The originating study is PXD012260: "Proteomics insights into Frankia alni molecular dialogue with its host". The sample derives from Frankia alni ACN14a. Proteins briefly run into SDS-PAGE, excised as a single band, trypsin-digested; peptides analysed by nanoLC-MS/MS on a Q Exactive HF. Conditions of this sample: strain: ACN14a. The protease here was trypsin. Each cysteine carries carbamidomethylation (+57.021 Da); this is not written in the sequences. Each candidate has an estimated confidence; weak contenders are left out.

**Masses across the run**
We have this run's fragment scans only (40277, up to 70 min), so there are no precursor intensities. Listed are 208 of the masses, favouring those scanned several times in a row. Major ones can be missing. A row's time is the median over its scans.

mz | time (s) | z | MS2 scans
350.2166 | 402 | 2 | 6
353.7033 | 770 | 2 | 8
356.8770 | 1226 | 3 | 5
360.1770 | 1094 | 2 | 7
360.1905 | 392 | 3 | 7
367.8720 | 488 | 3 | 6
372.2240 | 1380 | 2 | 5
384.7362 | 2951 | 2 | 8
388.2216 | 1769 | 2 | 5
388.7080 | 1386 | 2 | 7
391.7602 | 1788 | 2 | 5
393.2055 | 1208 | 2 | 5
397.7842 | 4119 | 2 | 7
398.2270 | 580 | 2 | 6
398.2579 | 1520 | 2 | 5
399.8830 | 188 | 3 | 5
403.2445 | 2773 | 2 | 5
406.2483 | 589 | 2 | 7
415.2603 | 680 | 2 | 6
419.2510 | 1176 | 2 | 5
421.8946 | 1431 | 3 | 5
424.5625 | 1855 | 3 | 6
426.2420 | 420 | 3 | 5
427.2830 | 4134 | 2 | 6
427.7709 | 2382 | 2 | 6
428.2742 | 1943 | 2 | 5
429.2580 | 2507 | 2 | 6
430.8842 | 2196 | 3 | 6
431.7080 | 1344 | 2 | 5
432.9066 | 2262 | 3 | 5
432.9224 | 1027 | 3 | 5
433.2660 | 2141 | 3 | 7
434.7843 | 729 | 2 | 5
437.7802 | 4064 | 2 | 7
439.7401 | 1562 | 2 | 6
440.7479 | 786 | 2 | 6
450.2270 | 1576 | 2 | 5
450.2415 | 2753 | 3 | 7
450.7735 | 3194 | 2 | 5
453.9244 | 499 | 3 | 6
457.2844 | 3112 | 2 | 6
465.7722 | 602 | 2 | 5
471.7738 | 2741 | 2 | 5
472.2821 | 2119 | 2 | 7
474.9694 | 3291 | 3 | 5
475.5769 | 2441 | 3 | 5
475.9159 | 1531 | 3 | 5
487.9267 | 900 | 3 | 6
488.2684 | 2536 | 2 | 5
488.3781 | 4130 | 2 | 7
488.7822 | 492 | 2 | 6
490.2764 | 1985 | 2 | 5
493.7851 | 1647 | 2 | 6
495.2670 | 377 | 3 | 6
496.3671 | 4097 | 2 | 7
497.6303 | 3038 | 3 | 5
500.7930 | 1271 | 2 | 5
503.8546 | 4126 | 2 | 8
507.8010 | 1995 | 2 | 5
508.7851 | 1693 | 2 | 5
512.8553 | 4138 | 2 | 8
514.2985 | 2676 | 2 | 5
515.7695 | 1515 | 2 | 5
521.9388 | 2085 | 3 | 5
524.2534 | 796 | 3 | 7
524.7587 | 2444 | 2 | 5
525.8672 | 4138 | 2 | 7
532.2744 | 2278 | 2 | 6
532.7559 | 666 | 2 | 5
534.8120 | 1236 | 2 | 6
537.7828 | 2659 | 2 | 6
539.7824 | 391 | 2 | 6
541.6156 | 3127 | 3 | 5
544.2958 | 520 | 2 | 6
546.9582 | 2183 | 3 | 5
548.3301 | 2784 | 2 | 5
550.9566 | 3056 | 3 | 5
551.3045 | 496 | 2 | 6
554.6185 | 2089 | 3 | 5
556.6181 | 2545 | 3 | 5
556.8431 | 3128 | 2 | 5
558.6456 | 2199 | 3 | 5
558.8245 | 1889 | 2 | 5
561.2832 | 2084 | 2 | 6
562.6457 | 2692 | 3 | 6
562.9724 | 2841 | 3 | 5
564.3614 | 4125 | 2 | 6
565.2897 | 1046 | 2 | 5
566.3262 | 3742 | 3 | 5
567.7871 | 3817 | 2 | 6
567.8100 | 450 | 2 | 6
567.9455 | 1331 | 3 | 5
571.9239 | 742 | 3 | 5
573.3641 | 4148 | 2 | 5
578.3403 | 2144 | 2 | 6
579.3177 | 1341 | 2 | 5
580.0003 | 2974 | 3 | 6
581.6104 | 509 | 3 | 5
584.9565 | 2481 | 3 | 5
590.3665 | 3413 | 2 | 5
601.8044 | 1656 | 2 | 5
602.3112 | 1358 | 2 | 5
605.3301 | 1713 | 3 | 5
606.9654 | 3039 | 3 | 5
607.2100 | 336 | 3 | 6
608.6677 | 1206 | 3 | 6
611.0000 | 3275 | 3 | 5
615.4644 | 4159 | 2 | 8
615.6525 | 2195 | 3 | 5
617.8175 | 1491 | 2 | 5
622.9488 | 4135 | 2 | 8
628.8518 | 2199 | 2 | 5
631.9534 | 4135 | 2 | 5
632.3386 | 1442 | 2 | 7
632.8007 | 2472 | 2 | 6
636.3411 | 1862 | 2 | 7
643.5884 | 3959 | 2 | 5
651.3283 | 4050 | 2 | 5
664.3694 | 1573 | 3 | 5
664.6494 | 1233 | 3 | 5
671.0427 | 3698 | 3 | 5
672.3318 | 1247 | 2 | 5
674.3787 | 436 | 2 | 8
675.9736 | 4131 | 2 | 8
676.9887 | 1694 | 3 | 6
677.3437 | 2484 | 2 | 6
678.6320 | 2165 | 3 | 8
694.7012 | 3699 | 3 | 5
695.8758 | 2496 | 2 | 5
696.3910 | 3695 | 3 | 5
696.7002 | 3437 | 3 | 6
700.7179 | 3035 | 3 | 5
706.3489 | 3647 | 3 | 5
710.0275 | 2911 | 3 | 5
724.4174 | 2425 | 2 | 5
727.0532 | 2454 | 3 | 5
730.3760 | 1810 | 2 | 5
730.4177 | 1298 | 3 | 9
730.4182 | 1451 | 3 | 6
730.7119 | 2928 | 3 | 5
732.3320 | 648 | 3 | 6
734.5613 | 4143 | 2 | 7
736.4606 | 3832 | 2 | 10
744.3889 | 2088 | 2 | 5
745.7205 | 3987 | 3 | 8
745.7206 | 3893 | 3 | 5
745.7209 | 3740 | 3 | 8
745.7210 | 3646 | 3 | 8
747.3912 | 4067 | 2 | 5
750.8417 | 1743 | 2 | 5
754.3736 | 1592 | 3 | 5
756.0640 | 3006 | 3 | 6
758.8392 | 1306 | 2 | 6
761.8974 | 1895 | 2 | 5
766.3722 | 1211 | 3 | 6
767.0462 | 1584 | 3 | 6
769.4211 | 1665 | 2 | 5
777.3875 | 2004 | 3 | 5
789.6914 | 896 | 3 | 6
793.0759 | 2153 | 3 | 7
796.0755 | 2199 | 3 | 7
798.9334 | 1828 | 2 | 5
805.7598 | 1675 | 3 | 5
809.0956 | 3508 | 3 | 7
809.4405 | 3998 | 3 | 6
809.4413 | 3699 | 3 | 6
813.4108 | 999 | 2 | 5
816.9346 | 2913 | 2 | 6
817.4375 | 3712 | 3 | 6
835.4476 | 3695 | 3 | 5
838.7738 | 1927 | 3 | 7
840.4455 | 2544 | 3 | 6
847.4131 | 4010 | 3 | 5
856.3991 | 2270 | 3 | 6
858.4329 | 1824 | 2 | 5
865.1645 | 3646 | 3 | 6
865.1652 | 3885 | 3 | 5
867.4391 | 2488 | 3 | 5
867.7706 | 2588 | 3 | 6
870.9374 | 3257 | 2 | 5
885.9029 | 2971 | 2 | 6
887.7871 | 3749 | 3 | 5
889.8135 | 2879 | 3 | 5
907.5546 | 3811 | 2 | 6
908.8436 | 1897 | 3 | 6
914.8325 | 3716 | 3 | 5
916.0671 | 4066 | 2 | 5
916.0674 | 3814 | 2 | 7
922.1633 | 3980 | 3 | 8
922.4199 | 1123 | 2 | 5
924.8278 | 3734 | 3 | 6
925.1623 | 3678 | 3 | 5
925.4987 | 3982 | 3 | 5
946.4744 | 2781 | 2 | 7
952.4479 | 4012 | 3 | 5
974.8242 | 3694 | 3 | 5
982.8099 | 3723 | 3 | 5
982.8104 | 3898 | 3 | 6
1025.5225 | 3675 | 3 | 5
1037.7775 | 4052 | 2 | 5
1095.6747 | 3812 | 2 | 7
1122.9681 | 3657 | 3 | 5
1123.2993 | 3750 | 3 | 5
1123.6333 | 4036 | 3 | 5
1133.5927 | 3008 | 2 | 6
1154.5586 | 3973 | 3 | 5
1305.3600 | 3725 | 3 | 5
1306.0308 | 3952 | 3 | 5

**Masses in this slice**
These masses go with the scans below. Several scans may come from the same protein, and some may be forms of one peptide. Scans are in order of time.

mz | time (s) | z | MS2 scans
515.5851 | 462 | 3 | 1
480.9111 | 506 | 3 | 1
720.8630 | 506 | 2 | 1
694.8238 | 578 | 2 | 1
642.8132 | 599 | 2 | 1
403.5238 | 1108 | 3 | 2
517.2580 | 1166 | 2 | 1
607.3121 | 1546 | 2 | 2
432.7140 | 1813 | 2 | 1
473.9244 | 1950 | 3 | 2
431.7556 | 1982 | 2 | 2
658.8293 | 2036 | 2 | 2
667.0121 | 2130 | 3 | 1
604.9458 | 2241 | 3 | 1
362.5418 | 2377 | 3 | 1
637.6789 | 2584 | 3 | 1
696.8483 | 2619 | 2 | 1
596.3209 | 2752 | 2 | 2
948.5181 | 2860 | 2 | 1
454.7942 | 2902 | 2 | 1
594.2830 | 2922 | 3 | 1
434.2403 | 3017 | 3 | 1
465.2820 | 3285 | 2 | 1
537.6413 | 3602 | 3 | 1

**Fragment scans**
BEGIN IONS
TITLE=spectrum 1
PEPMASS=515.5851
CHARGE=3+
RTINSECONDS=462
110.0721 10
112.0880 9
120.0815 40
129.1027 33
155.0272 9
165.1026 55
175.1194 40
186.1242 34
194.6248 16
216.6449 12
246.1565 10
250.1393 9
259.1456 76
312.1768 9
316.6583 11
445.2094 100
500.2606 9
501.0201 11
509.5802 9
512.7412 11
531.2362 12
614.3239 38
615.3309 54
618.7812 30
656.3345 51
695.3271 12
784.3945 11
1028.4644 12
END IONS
Fragment matches:
* 112.09 = imm(R-NH3)
* 175.12 = y1
* 194.62 = y3²⁺
* 250.14 = y4-H2O²⁺
* 259.15 = y4²⁺
* 316.66 = y5²⁺
* 445.21 = y8²⁺
* 500.26 = y4-NH3
* 509.58 = precursor-H2O³⁺
* 531.24 = y10²⁺
* 656.33 = b6
* 784.39 = b8
* 1028.46 = b10
Peptide: IVRDGDAGEDEGRR
Match probability: 99%
Alternative assignments: nothing close
From: Ribosome-recycling factor (frr, Q0RDQ6)

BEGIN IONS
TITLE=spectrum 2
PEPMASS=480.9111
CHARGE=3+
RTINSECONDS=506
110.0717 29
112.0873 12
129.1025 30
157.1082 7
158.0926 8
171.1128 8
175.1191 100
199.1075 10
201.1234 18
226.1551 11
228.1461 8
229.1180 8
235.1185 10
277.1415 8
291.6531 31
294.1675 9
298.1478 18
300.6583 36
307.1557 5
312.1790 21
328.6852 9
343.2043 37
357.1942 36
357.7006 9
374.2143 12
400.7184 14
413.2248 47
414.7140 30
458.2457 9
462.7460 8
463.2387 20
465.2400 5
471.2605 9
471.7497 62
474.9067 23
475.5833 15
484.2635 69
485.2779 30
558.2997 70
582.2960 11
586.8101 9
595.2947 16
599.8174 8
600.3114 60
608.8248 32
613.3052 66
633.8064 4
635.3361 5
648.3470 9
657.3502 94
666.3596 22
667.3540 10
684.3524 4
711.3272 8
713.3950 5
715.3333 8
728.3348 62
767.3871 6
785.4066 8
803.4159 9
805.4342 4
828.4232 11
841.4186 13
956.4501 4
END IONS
Fragment matches:
* 110.07 = imm(H)
* 112.09 = imm(R-NH3)
* 157.11 = y1-H2O
* 158.09 = y1-NH3
* 175.12 = y1
* 201.12 = int(DL-CO)
* 228.15 = b2
* 229.12 = int(DL)
* 291.65 = b5-H2O²⁺
* 294.17 = y2-H2O
* 298.15 = y5-H2O²⁺
* 300.66 = b5²⁺
* 307.16 = y5²⁺
* 312.18 = y2
* 357.19 = b3
* 413.22 = y3
* 414.71 = b7²⁺
* 474.91 = precursor-H2O³⁺
* 484.26 = y4
* 485.28 = b4
* 582.30 = b5-H2O
* 595.29 = y5-H2O
* 600.31 = b5
* 613.31 = y5
* 633.81 = b11²⁺
* 713.40 = b6
* 728.33 = y6
* 828.42 = b7
* 841.42 = y7
* 956.45 = y8
Peptide: RAEKDLDEATHR
Match probability: 99%
Alternative assignments: nothing close
From: Ribosome-recycling factor (frr, Q0RDQ6)

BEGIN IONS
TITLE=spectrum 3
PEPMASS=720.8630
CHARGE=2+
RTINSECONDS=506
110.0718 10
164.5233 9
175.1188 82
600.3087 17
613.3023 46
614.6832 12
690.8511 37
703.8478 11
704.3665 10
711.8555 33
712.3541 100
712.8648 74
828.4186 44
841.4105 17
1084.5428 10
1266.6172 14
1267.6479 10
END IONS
Same neutral mass as scan 2, in a different charge state and at about the same time. Shared peaks include scan 2's b5, b7, y1, y5 and y7.
Fragment matches:
* 110.07 = imm(H)
* 175.12 = y1
* 600.31 = b5
* 613.30 = y5
* 711.86 = precursor-H2O²⁺
* 712.35 = precursor-NH3²⁺
* 828.42 = b7
* 841.41 = y7
* 1084.54 = y9
* 1266.62 = b11
Peptide: RAEKDLDEATHR
Match probability: 90%
Alternative assignments: nothing close
From: Ribosome-recycling factor (frr, Q0RDQ6)

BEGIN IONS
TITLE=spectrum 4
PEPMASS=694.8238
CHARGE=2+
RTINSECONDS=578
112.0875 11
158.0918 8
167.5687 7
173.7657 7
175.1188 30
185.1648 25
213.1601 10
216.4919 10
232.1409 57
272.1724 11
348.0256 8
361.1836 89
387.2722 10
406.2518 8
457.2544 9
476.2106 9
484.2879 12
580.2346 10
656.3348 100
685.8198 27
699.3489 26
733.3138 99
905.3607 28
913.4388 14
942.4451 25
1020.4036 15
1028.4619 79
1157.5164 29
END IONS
Relative to scan 1, this peptide measures about 156.10 Da lighter. The peaks in common include scan 1's b6, b10 and y1.
Fragment matches:
* 112.09 = imm(R-NH3)
* 158.09 = y1-NH3
* 175.12 = y1
* 185.16 = a2
* 213.16 = b2
* 232.14 = y2
* 361.18 = y3
* 476.21 = y4
* 484.29 = b4
* 580.23 = y11-NH3²⁺
* 656.33 = b6
* 685.82 = precursor-H2O²⁺
* 733.31 = y7
* 905.36 = y9
* 913.44 = b9
* 1028.46 = b10
* 1157.52 = b11
Peptide: IVRDGDAGEDEGR
Match probability: 99%
Alternative assignments: nothing close
From: Ribosome-recycling factor (frr, Q0RDQ6)

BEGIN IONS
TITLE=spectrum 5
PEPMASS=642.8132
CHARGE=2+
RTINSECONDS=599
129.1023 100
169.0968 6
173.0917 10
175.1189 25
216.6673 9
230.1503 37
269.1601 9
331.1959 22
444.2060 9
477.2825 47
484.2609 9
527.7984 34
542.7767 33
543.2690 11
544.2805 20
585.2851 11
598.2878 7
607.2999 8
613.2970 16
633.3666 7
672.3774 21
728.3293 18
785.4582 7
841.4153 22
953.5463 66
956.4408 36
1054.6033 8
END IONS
Relative to scan 3, this peptide measures about 156.10 Da lighter. Shared peaks include scan 3's y1, y5 and y7. Shifted by that mass: scan 3's b5 to 444.21 (b4 here).
Fragment matches:
* 173.09 = a2
* 175.12 = y1
* 444.21 = b4
* 484.26 = y4
* 542.78 = y9²⁺
* 598.29 = y10-H2O²⁺
* 607.30 = y10²⁺
* 613.30 = y5
* 728.33 = y6
* 841.42 = y7
* 956.44 = y8
Peptide: AEKDLDEATHR
Match probability: 99%
Alternative assignments: nothing close
From: Ribosome-recycling factor (frr, Q0RDQ6)
Probable second peptide in the scan: TKTPALKGSPQR/2 at m/z 642.37, with b2 230.15, b3 331.20, y5 544.28, y6 672.38, y7 785.46, y9 953.55, y10 1054.60

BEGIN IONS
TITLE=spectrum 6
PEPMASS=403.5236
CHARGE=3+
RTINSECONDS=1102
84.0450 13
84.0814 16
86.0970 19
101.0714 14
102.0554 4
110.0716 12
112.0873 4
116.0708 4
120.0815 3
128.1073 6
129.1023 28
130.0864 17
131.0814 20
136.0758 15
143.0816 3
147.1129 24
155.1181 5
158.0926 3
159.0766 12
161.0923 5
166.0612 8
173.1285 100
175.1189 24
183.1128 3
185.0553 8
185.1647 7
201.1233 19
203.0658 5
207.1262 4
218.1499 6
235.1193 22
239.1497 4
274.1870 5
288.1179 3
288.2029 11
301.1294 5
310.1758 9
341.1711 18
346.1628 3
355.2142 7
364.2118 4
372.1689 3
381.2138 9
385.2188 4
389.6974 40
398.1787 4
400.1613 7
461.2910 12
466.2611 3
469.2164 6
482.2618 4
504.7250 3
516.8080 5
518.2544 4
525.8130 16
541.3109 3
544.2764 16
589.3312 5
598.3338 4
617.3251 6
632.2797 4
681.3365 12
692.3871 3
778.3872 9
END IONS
Fragment matches:
* 84.08 = imm(K-NH3)
* 110.07 = imm(H)
* 129.10 = y1-H2O
* 130.09 = y1-NH3
* 136.08 = imm(Y)
* 147.11 = y1
* 173.13 = a2
* 183.11 = b2-H2O
* 201.12 = b2
* 235.12 = int(PH)
* 301.13 = int(HY)
* 310.18 = y2
* 341.17 = y5²⁺
* 372.17 = int(HYA)
* 381.21 = y3
* 389.70 = y6²⁺
* 469.22 = int(PHYA)
* 504.73 = y8²⁺
* 544.28 = y4
* 632.28 = int(PHYAY)
* 681.34 = y5
* 778.39 = y6
Peptide: TVDDPHYAYK
Match probability: 99%
Alternative assignments: nothing close
From: Exodeoxyribonuclease III (FRAAL1883, Q0RPJ8)

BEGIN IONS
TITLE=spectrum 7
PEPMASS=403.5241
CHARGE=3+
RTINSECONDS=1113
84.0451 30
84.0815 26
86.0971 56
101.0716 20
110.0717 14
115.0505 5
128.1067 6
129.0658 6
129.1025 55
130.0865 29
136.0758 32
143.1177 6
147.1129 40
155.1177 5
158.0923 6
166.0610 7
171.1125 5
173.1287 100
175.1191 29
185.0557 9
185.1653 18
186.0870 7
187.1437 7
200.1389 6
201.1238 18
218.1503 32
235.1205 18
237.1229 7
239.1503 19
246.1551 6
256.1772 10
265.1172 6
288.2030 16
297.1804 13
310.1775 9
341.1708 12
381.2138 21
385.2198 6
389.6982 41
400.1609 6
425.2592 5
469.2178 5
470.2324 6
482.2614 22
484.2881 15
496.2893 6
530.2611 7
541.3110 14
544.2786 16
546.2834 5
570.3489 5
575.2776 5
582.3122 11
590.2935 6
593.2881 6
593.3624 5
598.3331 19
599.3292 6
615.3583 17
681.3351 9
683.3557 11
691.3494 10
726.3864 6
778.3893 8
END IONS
Same precursor as scan 6 and at about the same time. The peaks in common include that scan's y1, y2, y3, y4, y5, y5²⁺, y6 and y6²⁺.
Fragment matches:
* 84.08 = imm(K-NH3)
* 110.07 = imm(H)
* 129.10 = y1-H2O
* 130.09 = y1-NH3
* 136.08 = imm(Y)
* 147.11 = y1
* 173.13 = a2
* 201.12 = b2
* 310.18 = y2
* 341.17 = y5²⁺
* 381.21 = y3
* 389.70 = y6²⁺
* 469.22 = int(PHYA)
* 544.28 = y4
* 681.34 = y5
* 778.39 = y6
Peptide: TVDDPHYAYK
Match probability: 99%
Alternative assignments: nothing close
From: Exodeoxyribonuclease III (FRAAL1883, Q0RPJ8)
Probable second peptide in the scan: VRLDGGQTYAK/3 at m/z 403.22, with y2 218.15, b2 256.18, y4 482.26, b4 484.29, b5 541.31, b6 598.33, b7 726.39

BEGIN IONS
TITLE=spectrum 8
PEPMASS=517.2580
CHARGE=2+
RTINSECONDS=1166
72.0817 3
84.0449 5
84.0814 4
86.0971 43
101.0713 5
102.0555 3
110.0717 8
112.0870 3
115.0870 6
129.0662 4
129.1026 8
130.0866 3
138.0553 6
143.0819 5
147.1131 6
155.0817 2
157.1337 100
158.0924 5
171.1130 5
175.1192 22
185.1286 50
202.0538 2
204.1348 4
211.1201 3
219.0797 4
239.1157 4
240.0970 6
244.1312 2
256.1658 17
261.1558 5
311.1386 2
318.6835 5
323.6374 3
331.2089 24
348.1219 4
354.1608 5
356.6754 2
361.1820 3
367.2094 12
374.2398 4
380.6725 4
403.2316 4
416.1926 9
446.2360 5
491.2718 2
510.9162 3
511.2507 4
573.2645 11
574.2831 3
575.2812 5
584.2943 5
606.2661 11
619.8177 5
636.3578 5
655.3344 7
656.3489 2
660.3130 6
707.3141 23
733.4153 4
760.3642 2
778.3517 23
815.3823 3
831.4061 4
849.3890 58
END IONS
Fragment matches:
* 72.08 = imm(V)
* 86.10 = imm(L/I)
* 112.09 = imm(R-NH3)
* 115.09 = int(AA-CO)
* 143.08 = int(AA)
* 157.13 = a2
* 158.09 = y1-NH3
* 175.12 = y1
* 185.13 = b2
* 244.13 = int(AAT)
* 256.17 = b3
* 331.21 = y3
* 354.16 = y6²⁺
* 380.67 = y7-H2O²⁺
* 416.19 = y8-H2O²⁺
* 446.24 = y4
* 606.27 = y5
* 707.31 = y6
* 778.35 = y7
* 849.39 = y8
Peptide: AIAATCDGVR
Match probability: 99%
Alternative assignments: nothing close
From: Exodeoxyribonuclease III (FRAAL1883, Q0RPJ8)

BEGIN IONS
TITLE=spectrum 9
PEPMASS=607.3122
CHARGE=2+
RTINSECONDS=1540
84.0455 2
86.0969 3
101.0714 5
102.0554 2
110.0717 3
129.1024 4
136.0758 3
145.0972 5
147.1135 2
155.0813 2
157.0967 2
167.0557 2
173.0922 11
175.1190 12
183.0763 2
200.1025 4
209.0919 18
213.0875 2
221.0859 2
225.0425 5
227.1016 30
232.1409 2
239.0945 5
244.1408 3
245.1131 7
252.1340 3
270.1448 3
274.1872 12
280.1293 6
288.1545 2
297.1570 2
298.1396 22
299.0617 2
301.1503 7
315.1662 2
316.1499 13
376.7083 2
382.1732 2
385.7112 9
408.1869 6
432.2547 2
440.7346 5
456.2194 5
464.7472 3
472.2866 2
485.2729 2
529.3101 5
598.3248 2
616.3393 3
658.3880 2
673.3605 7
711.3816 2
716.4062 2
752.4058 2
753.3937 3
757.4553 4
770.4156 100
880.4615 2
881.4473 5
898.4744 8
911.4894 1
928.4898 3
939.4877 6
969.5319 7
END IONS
Fragment matches:
* 84.05 = imm(E-H2O)
* 102.06 = imm(E)
* 129.10 = a2
* 157.10 = b2
* 175.12 = y1
* 274.19 = y2
* 432.25 = y4
* 464.75 = y9²⁺
* 716.41 = y7
* 928.49 = y9
Peptide: VGEPDANVSAVR
Match probability: 90%
Alternative assignments: nothing close
From: NACHT domain-containing protein (FRAAL3954, Q0RIR9)
Probable second peptide in the scan: SRPDVGVVEVR/2 at m/z 606.84, with b2 244.14, b4 456.22, y6 658.39, b7 711.38, y7 757.46, b9 939.49, y9 969.53

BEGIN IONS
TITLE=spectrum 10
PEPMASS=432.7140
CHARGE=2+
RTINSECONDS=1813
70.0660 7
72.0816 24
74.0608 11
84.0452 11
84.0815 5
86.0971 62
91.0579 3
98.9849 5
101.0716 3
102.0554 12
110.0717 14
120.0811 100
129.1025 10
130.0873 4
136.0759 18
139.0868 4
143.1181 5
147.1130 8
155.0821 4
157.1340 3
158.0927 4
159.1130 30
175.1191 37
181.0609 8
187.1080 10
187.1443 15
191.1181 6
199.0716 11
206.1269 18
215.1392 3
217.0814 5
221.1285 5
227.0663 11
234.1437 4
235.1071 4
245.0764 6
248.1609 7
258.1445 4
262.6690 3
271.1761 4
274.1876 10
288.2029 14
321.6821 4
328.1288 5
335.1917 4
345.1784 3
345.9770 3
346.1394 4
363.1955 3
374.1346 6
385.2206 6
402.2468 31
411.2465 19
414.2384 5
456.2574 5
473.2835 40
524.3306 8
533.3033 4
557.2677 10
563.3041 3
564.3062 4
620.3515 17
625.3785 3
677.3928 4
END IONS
Fragment matches:
* 84.05 = imm(E-H2O)
* 86.10 = imm(L/I)
* 102.06 = a1
* 120.08 = imm(F)
* 158.09 = y1-NH3
* 175.12 = y1
* 217.08 = a2
* 227.07 = b2-H2O
* 245.08 = b2
* 271.18 = y2-NH3
* 288.20 = y2
* 374.13 = b3-H2O
* 385.22 = y3-NH3
* 402.25 = y3
* 456.26 = y4-NH3
* 473.28 = y4
* 620.35 = y5
Peptide: EDFANIR
Match probability: 99%
Alternative assignments: nothing close
From: Ribosome-recycling factor (frr, Q0RDQ6)

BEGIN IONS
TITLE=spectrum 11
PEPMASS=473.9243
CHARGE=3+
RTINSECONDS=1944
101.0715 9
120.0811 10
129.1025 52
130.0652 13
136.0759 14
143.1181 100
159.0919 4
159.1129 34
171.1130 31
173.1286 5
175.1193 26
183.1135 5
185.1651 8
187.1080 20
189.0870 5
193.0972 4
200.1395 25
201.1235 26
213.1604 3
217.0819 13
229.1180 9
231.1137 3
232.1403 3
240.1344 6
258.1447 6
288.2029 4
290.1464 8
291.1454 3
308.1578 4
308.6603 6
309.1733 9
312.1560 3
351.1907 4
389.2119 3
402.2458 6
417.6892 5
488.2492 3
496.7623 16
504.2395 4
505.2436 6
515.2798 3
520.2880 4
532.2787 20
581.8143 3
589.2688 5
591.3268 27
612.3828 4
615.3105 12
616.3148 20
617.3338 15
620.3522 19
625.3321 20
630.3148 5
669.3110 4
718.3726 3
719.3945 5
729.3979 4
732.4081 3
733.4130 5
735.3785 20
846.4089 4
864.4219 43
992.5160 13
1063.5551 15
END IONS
Against scan 10, the neutral mass is about 555.34 Da heavier. Shared peaks include scan 10's y1, y2, y3 and y5.
Fragment matches:
* 120.08 = imm(F)
* 143.12 = a2
* 159.11 = int(VS-CO)
* 171.11 = b2
* 175.12 = y1
* 187.11 = int(VS)
* 200.14 = int(AK)
* 240.13 = b3-H2O
* 258.14 = b3
* 288.20 = y2
* 402.25 = y3
* 488.25 = y8-NH3²⁺
* 496.76 = y8²⁺
* 532.28 = y9²⁺
* 581.81 = y10²⁺
* 620.35 = y5
* 625.33 = y11²⁺
* 735.38 = y6
* 846.41 = y7-H2O
* 864.42 = y7
* 992.52 = y8
* 1063.56 = y9
Peptide: AVSVAKEDFANIR
Match probability: 99%
Alternative assignments: nothing close
From: Ribosome-recycling factor (frr, Q0RDQ6)

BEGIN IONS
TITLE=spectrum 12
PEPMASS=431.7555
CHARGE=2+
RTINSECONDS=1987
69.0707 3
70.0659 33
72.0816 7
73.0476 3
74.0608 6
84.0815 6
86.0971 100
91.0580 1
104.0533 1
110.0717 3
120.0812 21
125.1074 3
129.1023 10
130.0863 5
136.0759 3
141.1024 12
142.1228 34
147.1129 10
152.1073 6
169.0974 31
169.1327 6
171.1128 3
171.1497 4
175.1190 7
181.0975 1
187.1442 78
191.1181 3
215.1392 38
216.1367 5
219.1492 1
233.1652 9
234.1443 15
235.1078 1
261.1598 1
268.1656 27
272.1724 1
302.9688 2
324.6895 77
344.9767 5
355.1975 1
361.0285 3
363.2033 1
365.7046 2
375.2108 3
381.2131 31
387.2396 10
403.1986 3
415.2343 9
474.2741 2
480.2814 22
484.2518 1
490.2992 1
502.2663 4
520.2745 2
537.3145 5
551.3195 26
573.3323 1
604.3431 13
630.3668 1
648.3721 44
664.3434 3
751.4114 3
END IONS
Fragment matches:
* 70.07 = imm(P)
* 72.08 = imm(V)
* 74.06 = imm(T)
* 84.08 = imm(K-NH3)
* 86.10 = imm(L/I)
* 120.08 = imm(F)
* 129.10 = y1-H2O
* 130.09 = y1-NH3
* 141.10 = int(PA-CO)
* 147.11 = y1
* 169.10 = int(PA)
* 171.11 = int(AV)
* 187.14 = a2
* 215.14 = b2
* 216.14 = y2-H2O
* 234.14 = y2
* 235.11 = int(FS)
* 268.17 = int(PAV)
* 324.69 = y6²⁺
* 363.20 = y3-H2O
* 375.21 = y7²⁺
* 381.21 = y3
* 415.23 = int(PAVF)
* 480.28 = y4
* 502.27 = int(PAVFS)
* 551.32 = y5
* 630.37 = y6-H2O
* 648.37 = y6
Peptide: ITPAVFSK
Match probability: 99%
Alternative assignments: nothing close
From: Ribosome-recycling factor (frr, Q0RDQ6)

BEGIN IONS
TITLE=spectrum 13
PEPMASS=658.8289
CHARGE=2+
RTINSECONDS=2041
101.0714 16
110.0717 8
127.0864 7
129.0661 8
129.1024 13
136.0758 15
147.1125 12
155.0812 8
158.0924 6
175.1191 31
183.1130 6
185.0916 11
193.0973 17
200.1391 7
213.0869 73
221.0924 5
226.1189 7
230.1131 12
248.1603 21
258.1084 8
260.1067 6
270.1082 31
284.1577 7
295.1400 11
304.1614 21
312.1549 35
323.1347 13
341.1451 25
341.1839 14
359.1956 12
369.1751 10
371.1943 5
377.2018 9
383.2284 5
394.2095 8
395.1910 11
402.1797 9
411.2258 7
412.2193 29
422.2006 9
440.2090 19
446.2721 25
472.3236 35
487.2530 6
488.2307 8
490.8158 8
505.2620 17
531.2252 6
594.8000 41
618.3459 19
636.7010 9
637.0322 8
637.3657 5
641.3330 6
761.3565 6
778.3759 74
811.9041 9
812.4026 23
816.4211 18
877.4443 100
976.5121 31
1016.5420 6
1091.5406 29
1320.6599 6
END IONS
Fragment matches:
* 101.07 = a2
* 127.09 = int(GP-CO)
* 129.07 = b2
* 129.10 = y1-H2O
* 147.11 = y1
* 155.08 = int(GP)
* 185.09 = int(PD-CO)
* 213.09 = int(PD)
* 226.12 = b3
* 230.11 = int(QE-CO)
* 248.16 = y2
* 258.11 = int(QE)
* 260.11 = int(VC)
* 270.11 = int(GPD)
* 312.15 = int(PDV)
* 323.13 = b4-H2O
* 341.15 = b4
* 359.20 = y3-H2O
* 369.18 = int(GPDV)
* 371.19 = int(LQE)
* 377.20 = y3
* 402.18 = int(CLQ)
* 411.23 = int(PDVV)
* 412.22 = a5
* 422.20 = b5-H2O
* 440.21 = b5
* 487.25 = y4-H2O
* 488.23 = y4-NH3
* 505.26 = y4
* 531.23 = int(CLQE)
* 594.80 = y10²⁺
* 618.35 = y5
* 761.36 = y6-NH3
* 778.38 = y6
* 812.40 = b8
* 877.44 = y7
* 976.51 = y8
* 1091.54 = y9
Peptide: AGPDVVCLQETK
Match probability: 99%
Alternative assignments: nothing close
From: Exodeoxyribonuclease III (FRAAL1883, Q0RPJ8)

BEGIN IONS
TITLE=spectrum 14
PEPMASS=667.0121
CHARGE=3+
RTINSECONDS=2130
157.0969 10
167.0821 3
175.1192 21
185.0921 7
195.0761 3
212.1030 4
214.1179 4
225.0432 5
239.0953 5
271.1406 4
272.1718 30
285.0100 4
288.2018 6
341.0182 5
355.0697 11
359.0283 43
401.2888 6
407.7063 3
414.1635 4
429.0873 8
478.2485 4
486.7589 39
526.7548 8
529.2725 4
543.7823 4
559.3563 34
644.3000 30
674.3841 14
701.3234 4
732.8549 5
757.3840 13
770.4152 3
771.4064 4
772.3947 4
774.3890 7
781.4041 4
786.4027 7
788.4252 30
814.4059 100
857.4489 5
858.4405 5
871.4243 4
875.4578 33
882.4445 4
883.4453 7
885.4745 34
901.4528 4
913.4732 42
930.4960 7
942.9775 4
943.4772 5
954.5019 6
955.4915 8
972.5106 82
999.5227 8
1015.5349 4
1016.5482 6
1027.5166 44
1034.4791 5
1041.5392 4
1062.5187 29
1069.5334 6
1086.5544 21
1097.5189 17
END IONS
Fragment matches:
* 157.10 = int(GV)
* 167.08 = int(PS-H2O)
* 175.12 = y1
* 185.09 = int(PS)
* 212.10 = int(NP)
* 214.12 = int(VN)
* 271.14 = int(GVN)
* 288.20 = y2
* 401.29 = y3
* 407.71 = b8²⁺
* 414.16 = int(PSND)
* 478.25 = y9-NH3²⁺
* 486.76 = y9²⁺
* 529.27 = b5
* 543.78 = y10²⁺
* 559.36 = y5
* 644.30 = b6
* 674.38 = y6
* 757.38 = b7
* 770.42 = y7-H2O
* 771.41 = y7-NH3
* 788.43 = y7
* 814.41 = b8
* 857.45 = y8-H2O
* 875.46 = y8
* 885.47 = a9
* 913.47 = b9
* 954.50 = y9-H2O
* 955.49 = y9-NH3
* 972.51 = y9
* 999.52 = a10
* 1027.52 = b10
* 1069.53 = y10-NH3
* 1086.55 = y10
Peptide: AVRDSDLGVNPSNDGTIIR
Match probability: 99%
Alternative assignments: nothing close
From: Ribosome-recycling factor (frr, Q0RDQ6)

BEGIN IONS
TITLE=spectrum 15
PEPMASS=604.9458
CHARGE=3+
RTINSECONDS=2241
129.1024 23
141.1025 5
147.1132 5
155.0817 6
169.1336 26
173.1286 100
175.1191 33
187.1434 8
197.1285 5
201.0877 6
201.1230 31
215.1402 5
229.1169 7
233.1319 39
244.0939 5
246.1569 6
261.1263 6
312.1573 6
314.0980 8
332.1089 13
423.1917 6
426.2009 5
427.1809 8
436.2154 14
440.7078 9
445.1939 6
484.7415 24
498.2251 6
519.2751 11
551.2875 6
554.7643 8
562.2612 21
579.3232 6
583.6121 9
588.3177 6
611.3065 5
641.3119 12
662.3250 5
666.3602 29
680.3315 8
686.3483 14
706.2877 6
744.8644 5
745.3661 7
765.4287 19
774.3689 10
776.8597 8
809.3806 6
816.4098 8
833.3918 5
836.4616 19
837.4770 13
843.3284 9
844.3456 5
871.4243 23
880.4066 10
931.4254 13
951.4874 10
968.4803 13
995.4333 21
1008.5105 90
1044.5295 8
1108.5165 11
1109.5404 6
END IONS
Fragment matches:
* 129.10 = y1-H2O
* 147.11 = y1
* 197.13 = b2-CH4SO
* 233.13 = a2
* 261.13 = b2
* 312.16 = b3-CH4SO
* 423.19 = y3
* 427.18 = b4-CH4SO
* 440.71 = y7²⁺
* 498.23 = y8²⁺
* 551.29 = y4
* 554.76 = y9²⁺
* 583.61 = precursor-CH4SO³⁺
* 611.31 = y10²⁺
* 641.31 = b6-CH4SO
* 662.33 = y5-H2O
* 680.33 = y5
* 776.86 = y13²⁺
* 809.38 = y6
* 816.41 = y7-CH4SO
* 833.39 = y14²⁺
* 880.41 = y7
* 995.43 = y8
* 1044.53 = y9-CH4SO
* 1108.52 = y9
Peptide: M(+15.99)IDDTLLDAEEKM(+15.99)EK
Match probability: 99%
Alternative assignments: nothing close
From: Ribosome-recycling factor (frr, Q0RDQ6)

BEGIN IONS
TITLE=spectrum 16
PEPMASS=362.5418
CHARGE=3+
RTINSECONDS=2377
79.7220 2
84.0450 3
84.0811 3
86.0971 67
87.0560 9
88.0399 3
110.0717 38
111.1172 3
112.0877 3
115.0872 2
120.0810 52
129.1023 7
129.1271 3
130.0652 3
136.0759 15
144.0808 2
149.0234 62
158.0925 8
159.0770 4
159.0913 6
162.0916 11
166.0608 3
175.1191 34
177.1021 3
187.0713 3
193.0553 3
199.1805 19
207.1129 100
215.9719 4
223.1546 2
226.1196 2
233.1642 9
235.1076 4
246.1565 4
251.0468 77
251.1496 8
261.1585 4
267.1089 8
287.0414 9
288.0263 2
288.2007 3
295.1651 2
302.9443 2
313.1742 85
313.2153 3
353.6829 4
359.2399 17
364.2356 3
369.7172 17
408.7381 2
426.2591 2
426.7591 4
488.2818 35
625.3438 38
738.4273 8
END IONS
Fragment matches:
* 84.05 = imm(E-H2O)
* 86.10 = imm(L/I)
* 110.07 = imm(H)
* 112.09 = imm(R-NH3)
* 120.08 = imm(F)
* 158.09 = y1-NH3
* 175.12 = y1
* 207.11 = a2
* 223.15 = int(LH-CO)
* 233.16 = int(FL-CO)
* 235.11 = b2
* 246.16 = y2
* 251.15 = int(LH)
* 261.16 = int(FL)
* 267.11 = int(HE)
* 313.17 = y5²⁺
* 359.24 = y3
* 364.24 = int(LLH)
* 369.72 = y6²⁺
* 426.26 = y7²⁺
* 488.28 = y4
* 625.34 = y5
* 738.43 = y6
Peptide: SFLLHELAR
Match probability: 99%
Alternative assignments: nothing close
From: NACHT domain-containing protein (FRAAL3954, Q0RIR9)

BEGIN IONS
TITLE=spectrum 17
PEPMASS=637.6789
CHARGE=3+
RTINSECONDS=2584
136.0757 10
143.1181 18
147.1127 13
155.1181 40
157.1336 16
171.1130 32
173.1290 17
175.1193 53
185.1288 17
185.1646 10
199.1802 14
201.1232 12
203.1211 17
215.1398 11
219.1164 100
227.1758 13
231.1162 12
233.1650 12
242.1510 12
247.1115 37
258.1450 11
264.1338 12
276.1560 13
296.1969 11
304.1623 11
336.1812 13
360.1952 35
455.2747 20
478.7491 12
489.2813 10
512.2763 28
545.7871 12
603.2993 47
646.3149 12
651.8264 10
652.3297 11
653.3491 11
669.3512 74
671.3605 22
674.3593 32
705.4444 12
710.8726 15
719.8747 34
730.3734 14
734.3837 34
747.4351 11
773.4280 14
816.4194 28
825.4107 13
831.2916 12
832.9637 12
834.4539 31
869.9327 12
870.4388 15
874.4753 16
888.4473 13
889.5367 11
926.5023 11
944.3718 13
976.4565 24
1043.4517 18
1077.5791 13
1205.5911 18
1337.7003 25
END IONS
Fragment matches:
* 136.08 = imm(Y)
* 147.11 = y1
* 219.12 = a2
* 247.11 = b2
* 258.15 = y2-H2O
* 276.16 = y2
* 296.20 = b3-CH4SO
* 360.20 = b3
* 455.27 = b4-H2O
* 669.35 = y12²⁺
* 674.36 = b12-NH3²⁺
* 710.87 = y13-H2O²⁺
* 719.87 = y13²⁺
* 747.44 = y7
* 832.96 = y15²⁺
* 834.45 = b7
* 1077.58 = b9
* 1337.70 = y12
Peptide: M(+15.99)VIITPYDKSSLASIEK
Match probability: 99%
Alternative assignments: nothing close
From: Ribosome-recycling factor (frr, Q0RDQ6)

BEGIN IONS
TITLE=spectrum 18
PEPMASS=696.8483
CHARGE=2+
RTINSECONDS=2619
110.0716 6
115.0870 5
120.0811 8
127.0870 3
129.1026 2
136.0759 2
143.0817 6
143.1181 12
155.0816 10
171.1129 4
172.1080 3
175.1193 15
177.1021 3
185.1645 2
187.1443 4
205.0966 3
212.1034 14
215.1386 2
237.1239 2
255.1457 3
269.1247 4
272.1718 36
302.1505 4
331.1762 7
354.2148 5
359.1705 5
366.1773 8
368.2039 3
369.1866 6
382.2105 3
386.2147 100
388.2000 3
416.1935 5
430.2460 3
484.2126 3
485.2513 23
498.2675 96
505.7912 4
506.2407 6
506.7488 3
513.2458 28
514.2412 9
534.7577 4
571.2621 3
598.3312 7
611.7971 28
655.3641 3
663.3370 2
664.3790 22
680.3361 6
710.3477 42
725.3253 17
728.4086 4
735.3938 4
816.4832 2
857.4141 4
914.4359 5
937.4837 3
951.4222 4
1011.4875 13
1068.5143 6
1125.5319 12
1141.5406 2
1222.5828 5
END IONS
Fragment matches:
* 120.08 = imm(F)
* 127.09 = int(PG-CO)
* 143.12 = a2
* 155.08 = int(PG)
* 171.11 = b2
* 175.12 = y1
* 177.10 = int(GF-CO)
* 205.10 = int(GF)
* 212.10 = int(PGG)
* 255.15 = y2-NH3
* 269.12 = int(GGPG)
* 272.17 = y2
* 302.15 = int(PGF)
* 354.21 = a5
* 359.17 = int(GPGF)
* 366.18 = int(PGGPG)
* 382.21 = b5
* 498.27 = y4
* 513.25 = int(PGGPGF)
* 534.76 = y10²⁺
* 611.80 = y12²⁺
* 710.35 = y6
* 857.41 = y7
* 914.44 = y8
* 1011.49 = y9
* 1068.51 = y10
* 1125.53 = y11
* 1222.58 = y12
Peptide: GLPGGPGFPDPEPR
Match probability: 99%
Alternative assignments: nothing close
From: Exodeoxyribonuclease III (FRAAL1883, Q0RPJ8)

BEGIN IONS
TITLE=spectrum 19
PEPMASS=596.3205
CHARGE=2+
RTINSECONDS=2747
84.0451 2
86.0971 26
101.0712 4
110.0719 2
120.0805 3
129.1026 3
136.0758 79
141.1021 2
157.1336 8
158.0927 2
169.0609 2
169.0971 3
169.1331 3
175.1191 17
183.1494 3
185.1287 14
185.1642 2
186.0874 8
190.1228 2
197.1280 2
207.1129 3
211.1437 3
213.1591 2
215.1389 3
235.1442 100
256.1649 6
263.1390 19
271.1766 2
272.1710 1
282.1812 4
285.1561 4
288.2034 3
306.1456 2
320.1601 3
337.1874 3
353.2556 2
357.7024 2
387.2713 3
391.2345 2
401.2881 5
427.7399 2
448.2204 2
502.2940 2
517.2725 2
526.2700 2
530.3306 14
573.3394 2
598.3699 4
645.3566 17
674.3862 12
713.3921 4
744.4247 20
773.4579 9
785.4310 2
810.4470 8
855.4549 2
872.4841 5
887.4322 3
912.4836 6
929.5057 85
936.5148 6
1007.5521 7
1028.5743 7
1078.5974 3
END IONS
Fragment matches:
* 84.05 = imm(E-H2O)
* 86.10 = imm(L/I)
* 101.07 = imm(Q)
* 136.08 = imm(Y)
* 158.09 = y1-NH3
* 175.12 = y1
* 186.09 = int(GQ)
* 235.14 = a2
* 263.14 = b2
* 271.18 = y2-NH3
* 285.16 = int(VGQ)
* 288.20 = y2
* 320.16 = b3
* 401.29 = y3
* 427.74 = y7-H2O²⁺
* 448.22 = b4
* 530.33 = y4
* 645.36 = y5
* 744.42 = y6
* 855.45 = y7-NH3
* 872.48 = y7
* 912.48 = y8-NH3
* 929.51 = y8
* 1028.57 = y9
Peptide: YVGQVDELLR
Match probability: 99%
Alternative assignments: nothing close
From: Ribosome-recycling factor (frr, Q0RDQ6)

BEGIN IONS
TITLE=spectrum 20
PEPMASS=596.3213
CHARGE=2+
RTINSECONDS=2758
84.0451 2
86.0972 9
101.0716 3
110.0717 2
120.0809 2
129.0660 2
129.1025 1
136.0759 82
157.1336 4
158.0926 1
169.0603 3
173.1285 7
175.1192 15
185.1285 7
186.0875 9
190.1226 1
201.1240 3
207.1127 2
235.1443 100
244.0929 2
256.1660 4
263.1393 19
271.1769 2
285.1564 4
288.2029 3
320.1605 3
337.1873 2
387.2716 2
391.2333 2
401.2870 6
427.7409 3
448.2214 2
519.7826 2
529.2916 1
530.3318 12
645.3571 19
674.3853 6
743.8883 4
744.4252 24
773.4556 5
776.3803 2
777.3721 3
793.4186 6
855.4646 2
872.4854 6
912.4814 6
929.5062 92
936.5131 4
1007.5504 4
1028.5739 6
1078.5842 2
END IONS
The same precursor as scan 19 and at about the same time. The peaks in common include that scan's y2, y3, y4, y5, y6, y7, y8 and y9.
Fragment matches:
* 84.05 = imm(E-H2O)
* 86.10 = imm(L/I)
* 101.07 = imm(Q)
* 136.08 = imm(Y)
* 158.09 = y1-NH3
* 175.12 = y1
* 186.09 = int(GQ)
* 235.14 = a2
* 263.14 = b2
* 271.18 = y2-NH3
* 285.16 = int(VGQ)
* 288.20 = y2
* 320.16 = b3
* 401.29 = y3
* 427.74 = y7-H2O²⁺
* 448.22 = b4
* 530.33 = y4
* 645.36 = y5
* 744.43 = y6
* 855.46 = y7-NH3
* 872.49 = y7
* 912.48 = y8-NH3
* 929.51 = y8
* 1028.57 = y9
Peptide: YVGQVDELLR
Match probability: 99%
Alternative assignments: nothing close
From: Ribosome-recycling factor (frr, Q0RDQ6)

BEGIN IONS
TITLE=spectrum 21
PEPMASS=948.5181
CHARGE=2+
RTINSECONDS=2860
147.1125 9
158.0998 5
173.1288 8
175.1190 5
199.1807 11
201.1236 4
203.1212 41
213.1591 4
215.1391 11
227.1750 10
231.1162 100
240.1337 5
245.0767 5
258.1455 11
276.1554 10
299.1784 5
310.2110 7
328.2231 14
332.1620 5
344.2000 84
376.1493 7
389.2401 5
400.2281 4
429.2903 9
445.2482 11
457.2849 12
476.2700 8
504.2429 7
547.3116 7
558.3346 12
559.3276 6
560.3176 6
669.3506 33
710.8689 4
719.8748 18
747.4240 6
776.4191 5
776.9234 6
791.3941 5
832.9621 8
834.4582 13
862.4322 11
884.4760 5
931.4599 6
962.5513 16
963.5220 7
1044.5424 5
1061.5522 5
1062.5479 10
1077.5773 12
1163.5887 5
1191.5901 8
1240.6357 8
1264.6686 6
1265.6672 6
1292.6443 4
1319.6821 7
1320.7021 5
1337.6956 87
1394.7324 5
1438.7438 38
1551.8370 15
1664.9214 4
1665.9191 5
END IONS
Fragment matches:
* 147.11 = y1
* 173.13 = int(SL-CO)
* 199.18 = int(II-CO)
* 201.12 = int(SL)
* 203.12 = a2
* 213.16 = int(VI)
* 215.14 = int(IT)
* 227.18 = int(II)
* 231.12 = b2
* 258.15 = y2-H2O
* 276.16 = y2
* 310.21 = int(IIT-H2O)
* 328.22 = int(IIT)
* 344.20 = b3
* 376.15 = int(PYD)
* 389.24 = y3
* 429.29 = a4
* 457.28 = b4
* 476.27 = y4
* 504.24 = int(PYDK)
* 547.31 = y5
* 558.33 = b5
* 669.35 = y12²⁺
* 710.87 = y13-H2O²⁺
* 719.87 = y13²⁺
* 747.42 = y7
* 776.42 = y14²⁺
* 776.92 = y14²⁺ 13C
* 832.96 = y15²⁺
* 834.46 = y8
* 962.55 = y9
* 1044.54 = b9-NH3
* 1077.58 = y10
* 1240.64 = y11
* 1319.68 = y12-H2O
* 1337.70 = y12
* 1438.74 = y13
* 1551.84 = y14
* 1664.92 = y15
* 1665.92 = y15 13C
Peptide: MVIITPYDKSSLASIEK isolated at M+1
Match probability: 99%
Alternative assignments: nothing close
From: Ribosome-recycling factor (frr, Q0RDQ6)

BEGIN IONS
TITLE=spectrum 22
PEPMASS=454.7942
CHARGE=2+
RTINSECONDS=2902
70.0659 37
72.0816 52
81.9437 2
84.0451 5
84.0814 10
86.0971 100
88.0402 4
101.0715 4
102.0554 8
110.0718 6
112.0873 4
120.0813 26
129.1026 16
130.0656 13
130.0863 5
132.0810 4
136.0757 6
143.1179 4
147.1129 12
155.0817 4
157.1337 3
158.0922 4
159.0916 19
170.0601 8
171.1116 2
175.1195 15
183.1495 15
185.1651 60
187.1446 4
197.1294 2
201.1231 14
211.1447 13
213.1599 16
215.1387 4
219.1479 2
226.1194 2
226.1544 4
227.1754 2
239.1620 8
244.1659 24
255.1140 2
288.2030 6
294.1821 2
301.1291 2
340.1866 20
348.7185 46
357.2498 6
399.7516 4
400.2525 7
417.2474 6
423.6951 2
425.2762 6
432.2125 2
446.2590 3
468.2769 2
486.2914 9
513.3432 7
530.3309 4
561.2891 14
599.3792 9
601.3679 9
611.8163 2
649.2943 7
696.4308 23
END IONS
Fragment matches:
* 70.07 = imm(P)
* 72.08 = imm(V)
* 84.05 = imm(E-H2O)
* 84.08 = imm(K-NH3)
* 86.10 = imm(L/I)
* 102.06 = imm(E)
* 129.10 = y1-H2O
* 130.09 = y1-NH3
* 147.11 = y1
* 183.15 = int(LP-CO)
* 185.17 = a2
* 211.14 = int(LP)
* 213.16 = b2
* 226.15 = y2-H2O
* 244.17 = y2
* 340.19 = int(PLE)
* 348.72 = y6²⁺
* 357.25 = y3
* 468.28 = y4-H2O
* 486.29 = y4
* 599.38 = y5
* 696.43 = y6
Peptide: VLPLELPK
Match probability: 99%
Alternative assignments: nothing close
From: NACHT domain-containing protein (FRAAL3954, Q0RIR9)

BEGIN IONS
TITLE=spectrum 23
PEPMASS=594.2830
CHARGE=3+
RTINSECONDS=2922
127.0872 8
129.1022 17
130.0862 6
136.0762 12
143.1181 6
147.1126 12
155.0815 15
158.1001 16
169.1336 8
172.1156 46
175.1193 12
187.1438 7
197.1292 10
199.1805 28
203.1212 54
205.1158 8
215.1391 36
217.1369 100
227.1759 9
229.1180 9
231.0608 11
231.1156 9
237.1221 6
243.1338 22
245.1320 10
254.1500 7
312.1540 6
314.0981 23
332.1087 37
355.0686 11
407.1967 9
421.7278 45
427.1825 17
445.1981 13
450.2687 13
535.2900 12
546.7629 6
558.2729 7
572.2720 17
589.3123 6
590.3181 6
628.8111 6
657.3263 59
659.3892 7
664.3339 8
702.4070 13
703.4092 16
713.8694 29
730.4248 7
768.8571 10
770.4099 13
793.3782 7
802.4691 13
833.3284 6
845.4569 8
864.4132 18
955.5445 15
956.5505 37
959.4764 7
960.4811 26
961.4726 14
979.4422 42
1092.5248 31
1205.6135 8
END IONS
Fragment matches:
* 129.10 = y1-H2O
* 130.09 = y1-NH3
* 147.11 = y1
* 217.14 = a2
* 245.13 = b2
* 314.10 = int(DDT-H2O)
* 332.11 = int(DDT)
* 407.20 = y3
* 535.29 = y4
* 546.76 = y9²⁺
* 664.33 = y5
* 768.86 = y13²⁺
* 793.38 = y6
* 864.41 = y7
* 979.44 = y8
* 1092.52 = y9
* 1205.61 = y10
Peptide: MIDDTLLDAEEKMEK
Match probability: 99%
Alternative assignments: nothing close
From: Ribosome-recycling factor (frr, Q0RDQ6)

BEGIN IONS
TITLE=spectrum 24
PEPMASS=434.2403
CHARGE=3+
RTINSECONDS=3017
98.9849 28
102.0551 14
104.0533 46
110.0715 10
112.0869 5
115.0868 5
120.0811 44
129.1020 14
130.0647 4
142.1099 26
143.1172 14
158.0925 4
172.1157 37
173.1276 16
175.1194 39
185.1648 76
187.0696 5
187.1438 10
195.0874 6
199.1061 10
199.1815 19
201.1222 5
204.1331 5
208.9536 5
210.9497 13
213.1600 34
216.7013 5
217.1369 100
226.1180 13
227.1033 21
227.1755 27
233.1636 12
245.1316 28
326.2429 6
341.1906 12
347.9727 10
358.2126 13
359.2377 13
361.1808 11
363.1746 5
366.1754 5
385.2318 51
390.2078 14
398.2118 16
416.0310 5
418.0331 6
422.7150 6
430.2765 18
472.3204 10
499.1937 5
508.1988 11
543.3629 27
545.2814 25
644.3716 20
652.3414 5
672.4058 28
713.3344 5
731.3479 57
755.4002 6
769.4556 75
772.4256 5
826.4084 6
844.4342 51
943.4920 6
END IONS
Fragment matches:
* 102.06 = imm(E)
* 104.05 = imm(M)
* 110.07 = imm(H)
* 120.08 = imm(F)
* 129.10 = y1-H2O
* 204.13 = y2
* 217.14 = a2
* 245.13 = b2
* 326.24 = int(LLV)
* 341.19 = y3
* 358.21 = b3
* 366.18 = y7²⁺
* 398.21 = y4
* 422.72 = y8²⁺
* 545.28 = y5
* 713.33 = y7-H2O
* 731.35 = y7
* 826.41 = y8-H2O
* 844.43 = y8
* 943.49 = y9
Peptide: MLLVLGEFGHGK
Match probability: 99%
Alternative assignments: nothing close
From: NACHT domain-containing protein (FRAAL3954, Q0RIR9)

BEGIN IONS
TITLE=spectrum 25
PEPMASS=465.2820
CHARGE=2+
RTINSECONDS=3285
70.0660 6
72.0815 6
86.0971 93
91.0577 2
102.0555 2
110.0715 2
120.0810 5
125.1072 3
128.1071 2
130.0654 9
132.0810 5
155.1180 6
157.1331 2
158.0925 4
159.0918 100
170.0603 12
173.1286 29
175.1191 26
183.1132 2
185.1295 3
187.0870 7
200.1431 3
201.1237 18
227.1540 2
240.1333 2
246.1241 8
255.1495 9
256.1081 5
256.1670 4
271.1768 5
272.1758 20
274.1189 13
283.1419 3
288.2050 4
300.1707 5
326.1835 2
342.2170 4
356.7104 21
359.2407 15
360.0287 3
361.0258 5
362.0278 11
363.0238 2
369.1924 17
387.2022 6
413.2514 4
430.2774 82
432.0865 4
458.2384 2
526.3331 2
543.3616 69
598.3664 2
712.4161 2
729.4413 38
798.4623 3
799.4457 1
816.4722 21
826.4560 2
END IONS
Fragment matches:
* 86.10 = imm(L/I)
* 157.13 = int(LA-CO)
* 158.09 = y1-NH3
* 159.09 = imm(W)
* 173.13 = a2
* 175.12 = y1
* 183.11 = b2-H2O
* 185.13 = int(LA)
* 201.12 = b2
* 246.12 = int(SW-CO)
* 256.11 = int(SW-H2O)
* 256.17 = int(LAA)
* 271.18 = y2-NH3
* 272.18 = int(WL-CO)
* 274.12 = int(SW)
* 288.21 = y2
* 300.17 = int(WL)
* 342.22 = y3-NH3
* 356.71 = y6-NH3²⁺
* 359.24 = y3
* 369.19 = b3-H2O
* 387.20 = b3
* 413.25 = y4-NH3
* 430.28 = y4
* 458.24 = int(SWLA)
* 526.33 = y5-NH3
* 543.36 = y5
* 712.42 = y6-NH3
* 729.44 = y6
* 798.46 = y7-H2O
* 799.45 = y7-NH3
* 816.47 = y7
Peptide: LSWLAALR
Match probability: 99%
Alternative assignments: nothing close
From: Exodeoxyribonuclease III (FRAAL1883, Q0RPJ8)

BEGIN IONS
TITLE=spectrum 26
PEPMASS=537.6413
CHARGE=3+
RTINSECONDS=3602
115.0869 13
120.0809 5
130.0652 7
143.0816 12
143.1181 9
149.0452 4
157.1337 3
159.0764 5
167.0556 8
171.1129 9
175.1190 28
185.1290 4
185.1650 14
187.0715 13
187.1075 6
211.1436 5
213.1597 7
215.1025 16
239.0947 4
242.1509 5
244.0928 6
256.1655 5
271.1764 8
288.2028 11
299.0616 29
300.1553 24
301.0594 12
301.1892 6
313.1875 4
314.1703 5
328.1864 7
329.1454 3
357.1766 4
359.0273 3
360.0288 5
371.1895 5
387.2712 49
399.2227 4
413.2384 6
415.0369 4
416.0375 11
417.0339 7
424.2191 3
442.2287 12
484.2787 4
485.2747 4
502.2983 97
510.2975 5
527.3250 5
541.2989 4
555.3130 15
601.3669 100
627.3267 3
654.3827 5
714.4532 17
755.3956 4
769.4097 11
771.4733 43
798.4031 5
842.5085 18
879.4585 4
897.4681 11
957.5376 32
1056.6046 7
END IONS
Fragment matches:
* 115.09 = a2
* 143.08 = b2
* 143.12 = int(LG-CO)
* 157.13 = int(AL-CO)
* 159.08 = int(GE-CO)
* 171.11 = int(LG)
* 175.12 = y1
* 185.13 = int(AL)
* 185.17 = int(LV-CO)
* 187.07 = int(GE)
* 187.11 = int(VD-CO)
* 213.16 = int(LV)
* 215.10 = int(VD)
* 242.15 = int(ALG)
* 244.09 = int(DAG)
* 256.17 = b3
* 271.18 = y2-NH3
* 288.20 = y2
* 300.16 = int(LGE)
* 301.19 = y5²⁺
* 313.19 = b4
* 314.17 = int(VDV)
* 328.19 = int(LVD)
* 357.18 = int(DAGL)
* 371.19 = int(ALGE)
* 387.27 = y3
* 399.22 = int(GELV)
* 413.24 = int(LGEL)
* 424.22 = b5-H2O
* 442.23 = b5
* 485.27 = y4-NH3
* 502.30 = y4
* 555.31 = b6
* 601.37 = y5
* 654.38 = b7
* 714.45 = y6
* 769.41 = b8
* 771.47 = y7
* 842.51 = y8
* 879.46 = b10-H2O
* 897.47 = b10
* 957.54 = y9
* 1056.60 = y10
Peptide: AALGELVDAGLVDVLR
Match probability: 99%
Alternative assignments: nothing close
From: Exodeoxyribonuclease III (FRAAL1883, Q0RPJ8)

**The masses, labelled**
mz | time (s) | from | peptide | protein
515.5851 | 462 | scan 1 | IVRDGDAGEDEGRR | frr
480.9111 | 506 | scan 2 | RAEKDLDEATHR | frr
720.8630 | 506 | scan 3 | RAEKDLDEATHR | frr
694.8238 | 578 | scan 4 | IVRDGDAGEDEGR | frr
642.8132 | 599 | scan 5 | AEKDLDEATHR | frr
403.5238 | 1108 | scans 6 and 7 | TVDDPHYAYK | Exodeoxyribonuclease III (Q0RPJ8)
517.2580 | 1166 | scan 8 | AIAATCDGVR | Exodeoxyribonuclease III (Q0RPJ8)
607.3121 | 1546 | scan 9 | VGEPDANVSAVR | NACHT domain-containing protein (Q0RIR9)
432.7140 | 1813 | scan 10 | EDFANIR | frr
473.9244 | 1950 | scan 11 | AVSVAKEDFANIR | frr
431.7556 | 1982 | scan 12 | ITPAVFSK | frr
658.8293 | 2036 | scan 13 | AGPDVVCLQETK | Exodeoxyribonuclease III (Q0RPJ8)
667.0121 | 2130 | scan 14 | AVRDSDLGVNPSNDGTIIR | frr
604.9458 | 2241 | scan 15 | M(+15.99)IDDTLLDAEEKM(+15.99)EK | frr
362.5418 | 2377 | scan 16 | SFLLHELAR | NACHT domain-containing protein (Q0RIR9)
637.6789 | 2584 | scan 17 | M(+15.99)VIITPYDKSSLASIEK | frr
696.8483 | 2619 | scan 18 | GLPGGPGFPDPEPR | Exodeoxyribonuclease III (Q0RPJ8)
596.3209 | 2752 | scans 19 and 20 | YVGQVDELLR | frr
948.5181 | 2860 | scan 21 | MVIITPYDKSSLASIEK isolated at M+1 | frr
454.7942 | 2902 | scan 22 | VLPLELPK | NACHT domain-containing protein (Q0RIR9)
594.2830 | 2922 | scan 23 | MIDDTLLDAEEKMEK | frr
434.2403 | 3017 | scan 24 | MLLVLGEFGHGK | NACHT domain-containing protein (Q0RIR9)
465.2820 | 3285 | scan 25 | LSWLAALR | Exodeoxyribonuclease III (Q0RPJ8)
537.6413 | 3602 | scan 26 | AALGELVDAGLVDVLR | Exodeoxyribonuclease III (Q0RPJ8)

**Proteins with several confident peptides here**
- Scans 1, 2, 3, 4, 5, 10, 11, 12, 14, 15, 17, 19, 20, 21 and 23: 11 peptides of Ribosome-recycling factor (frr, Q0RDQ6). These scans cover residues 1-28, 32-39, 64-99 and 142-176 of its 185 residues.
- Scans 6, 7, 8, 13, 18, 25 and 26: 6 peptides of Exodeoxyribonuclease III (FRAAL1883, Q0RPJ8). These scans cover residues 25-36, 82-105, 116-133 and 178-193 of its 298 residues.
- Scans 9, 16, 22 and 24: 4 peptides of NACHT domain-containing protein (FRAAL3954, Q0RIR9). These scans cover residues 391-419 and 447-458 of its 1683 residues.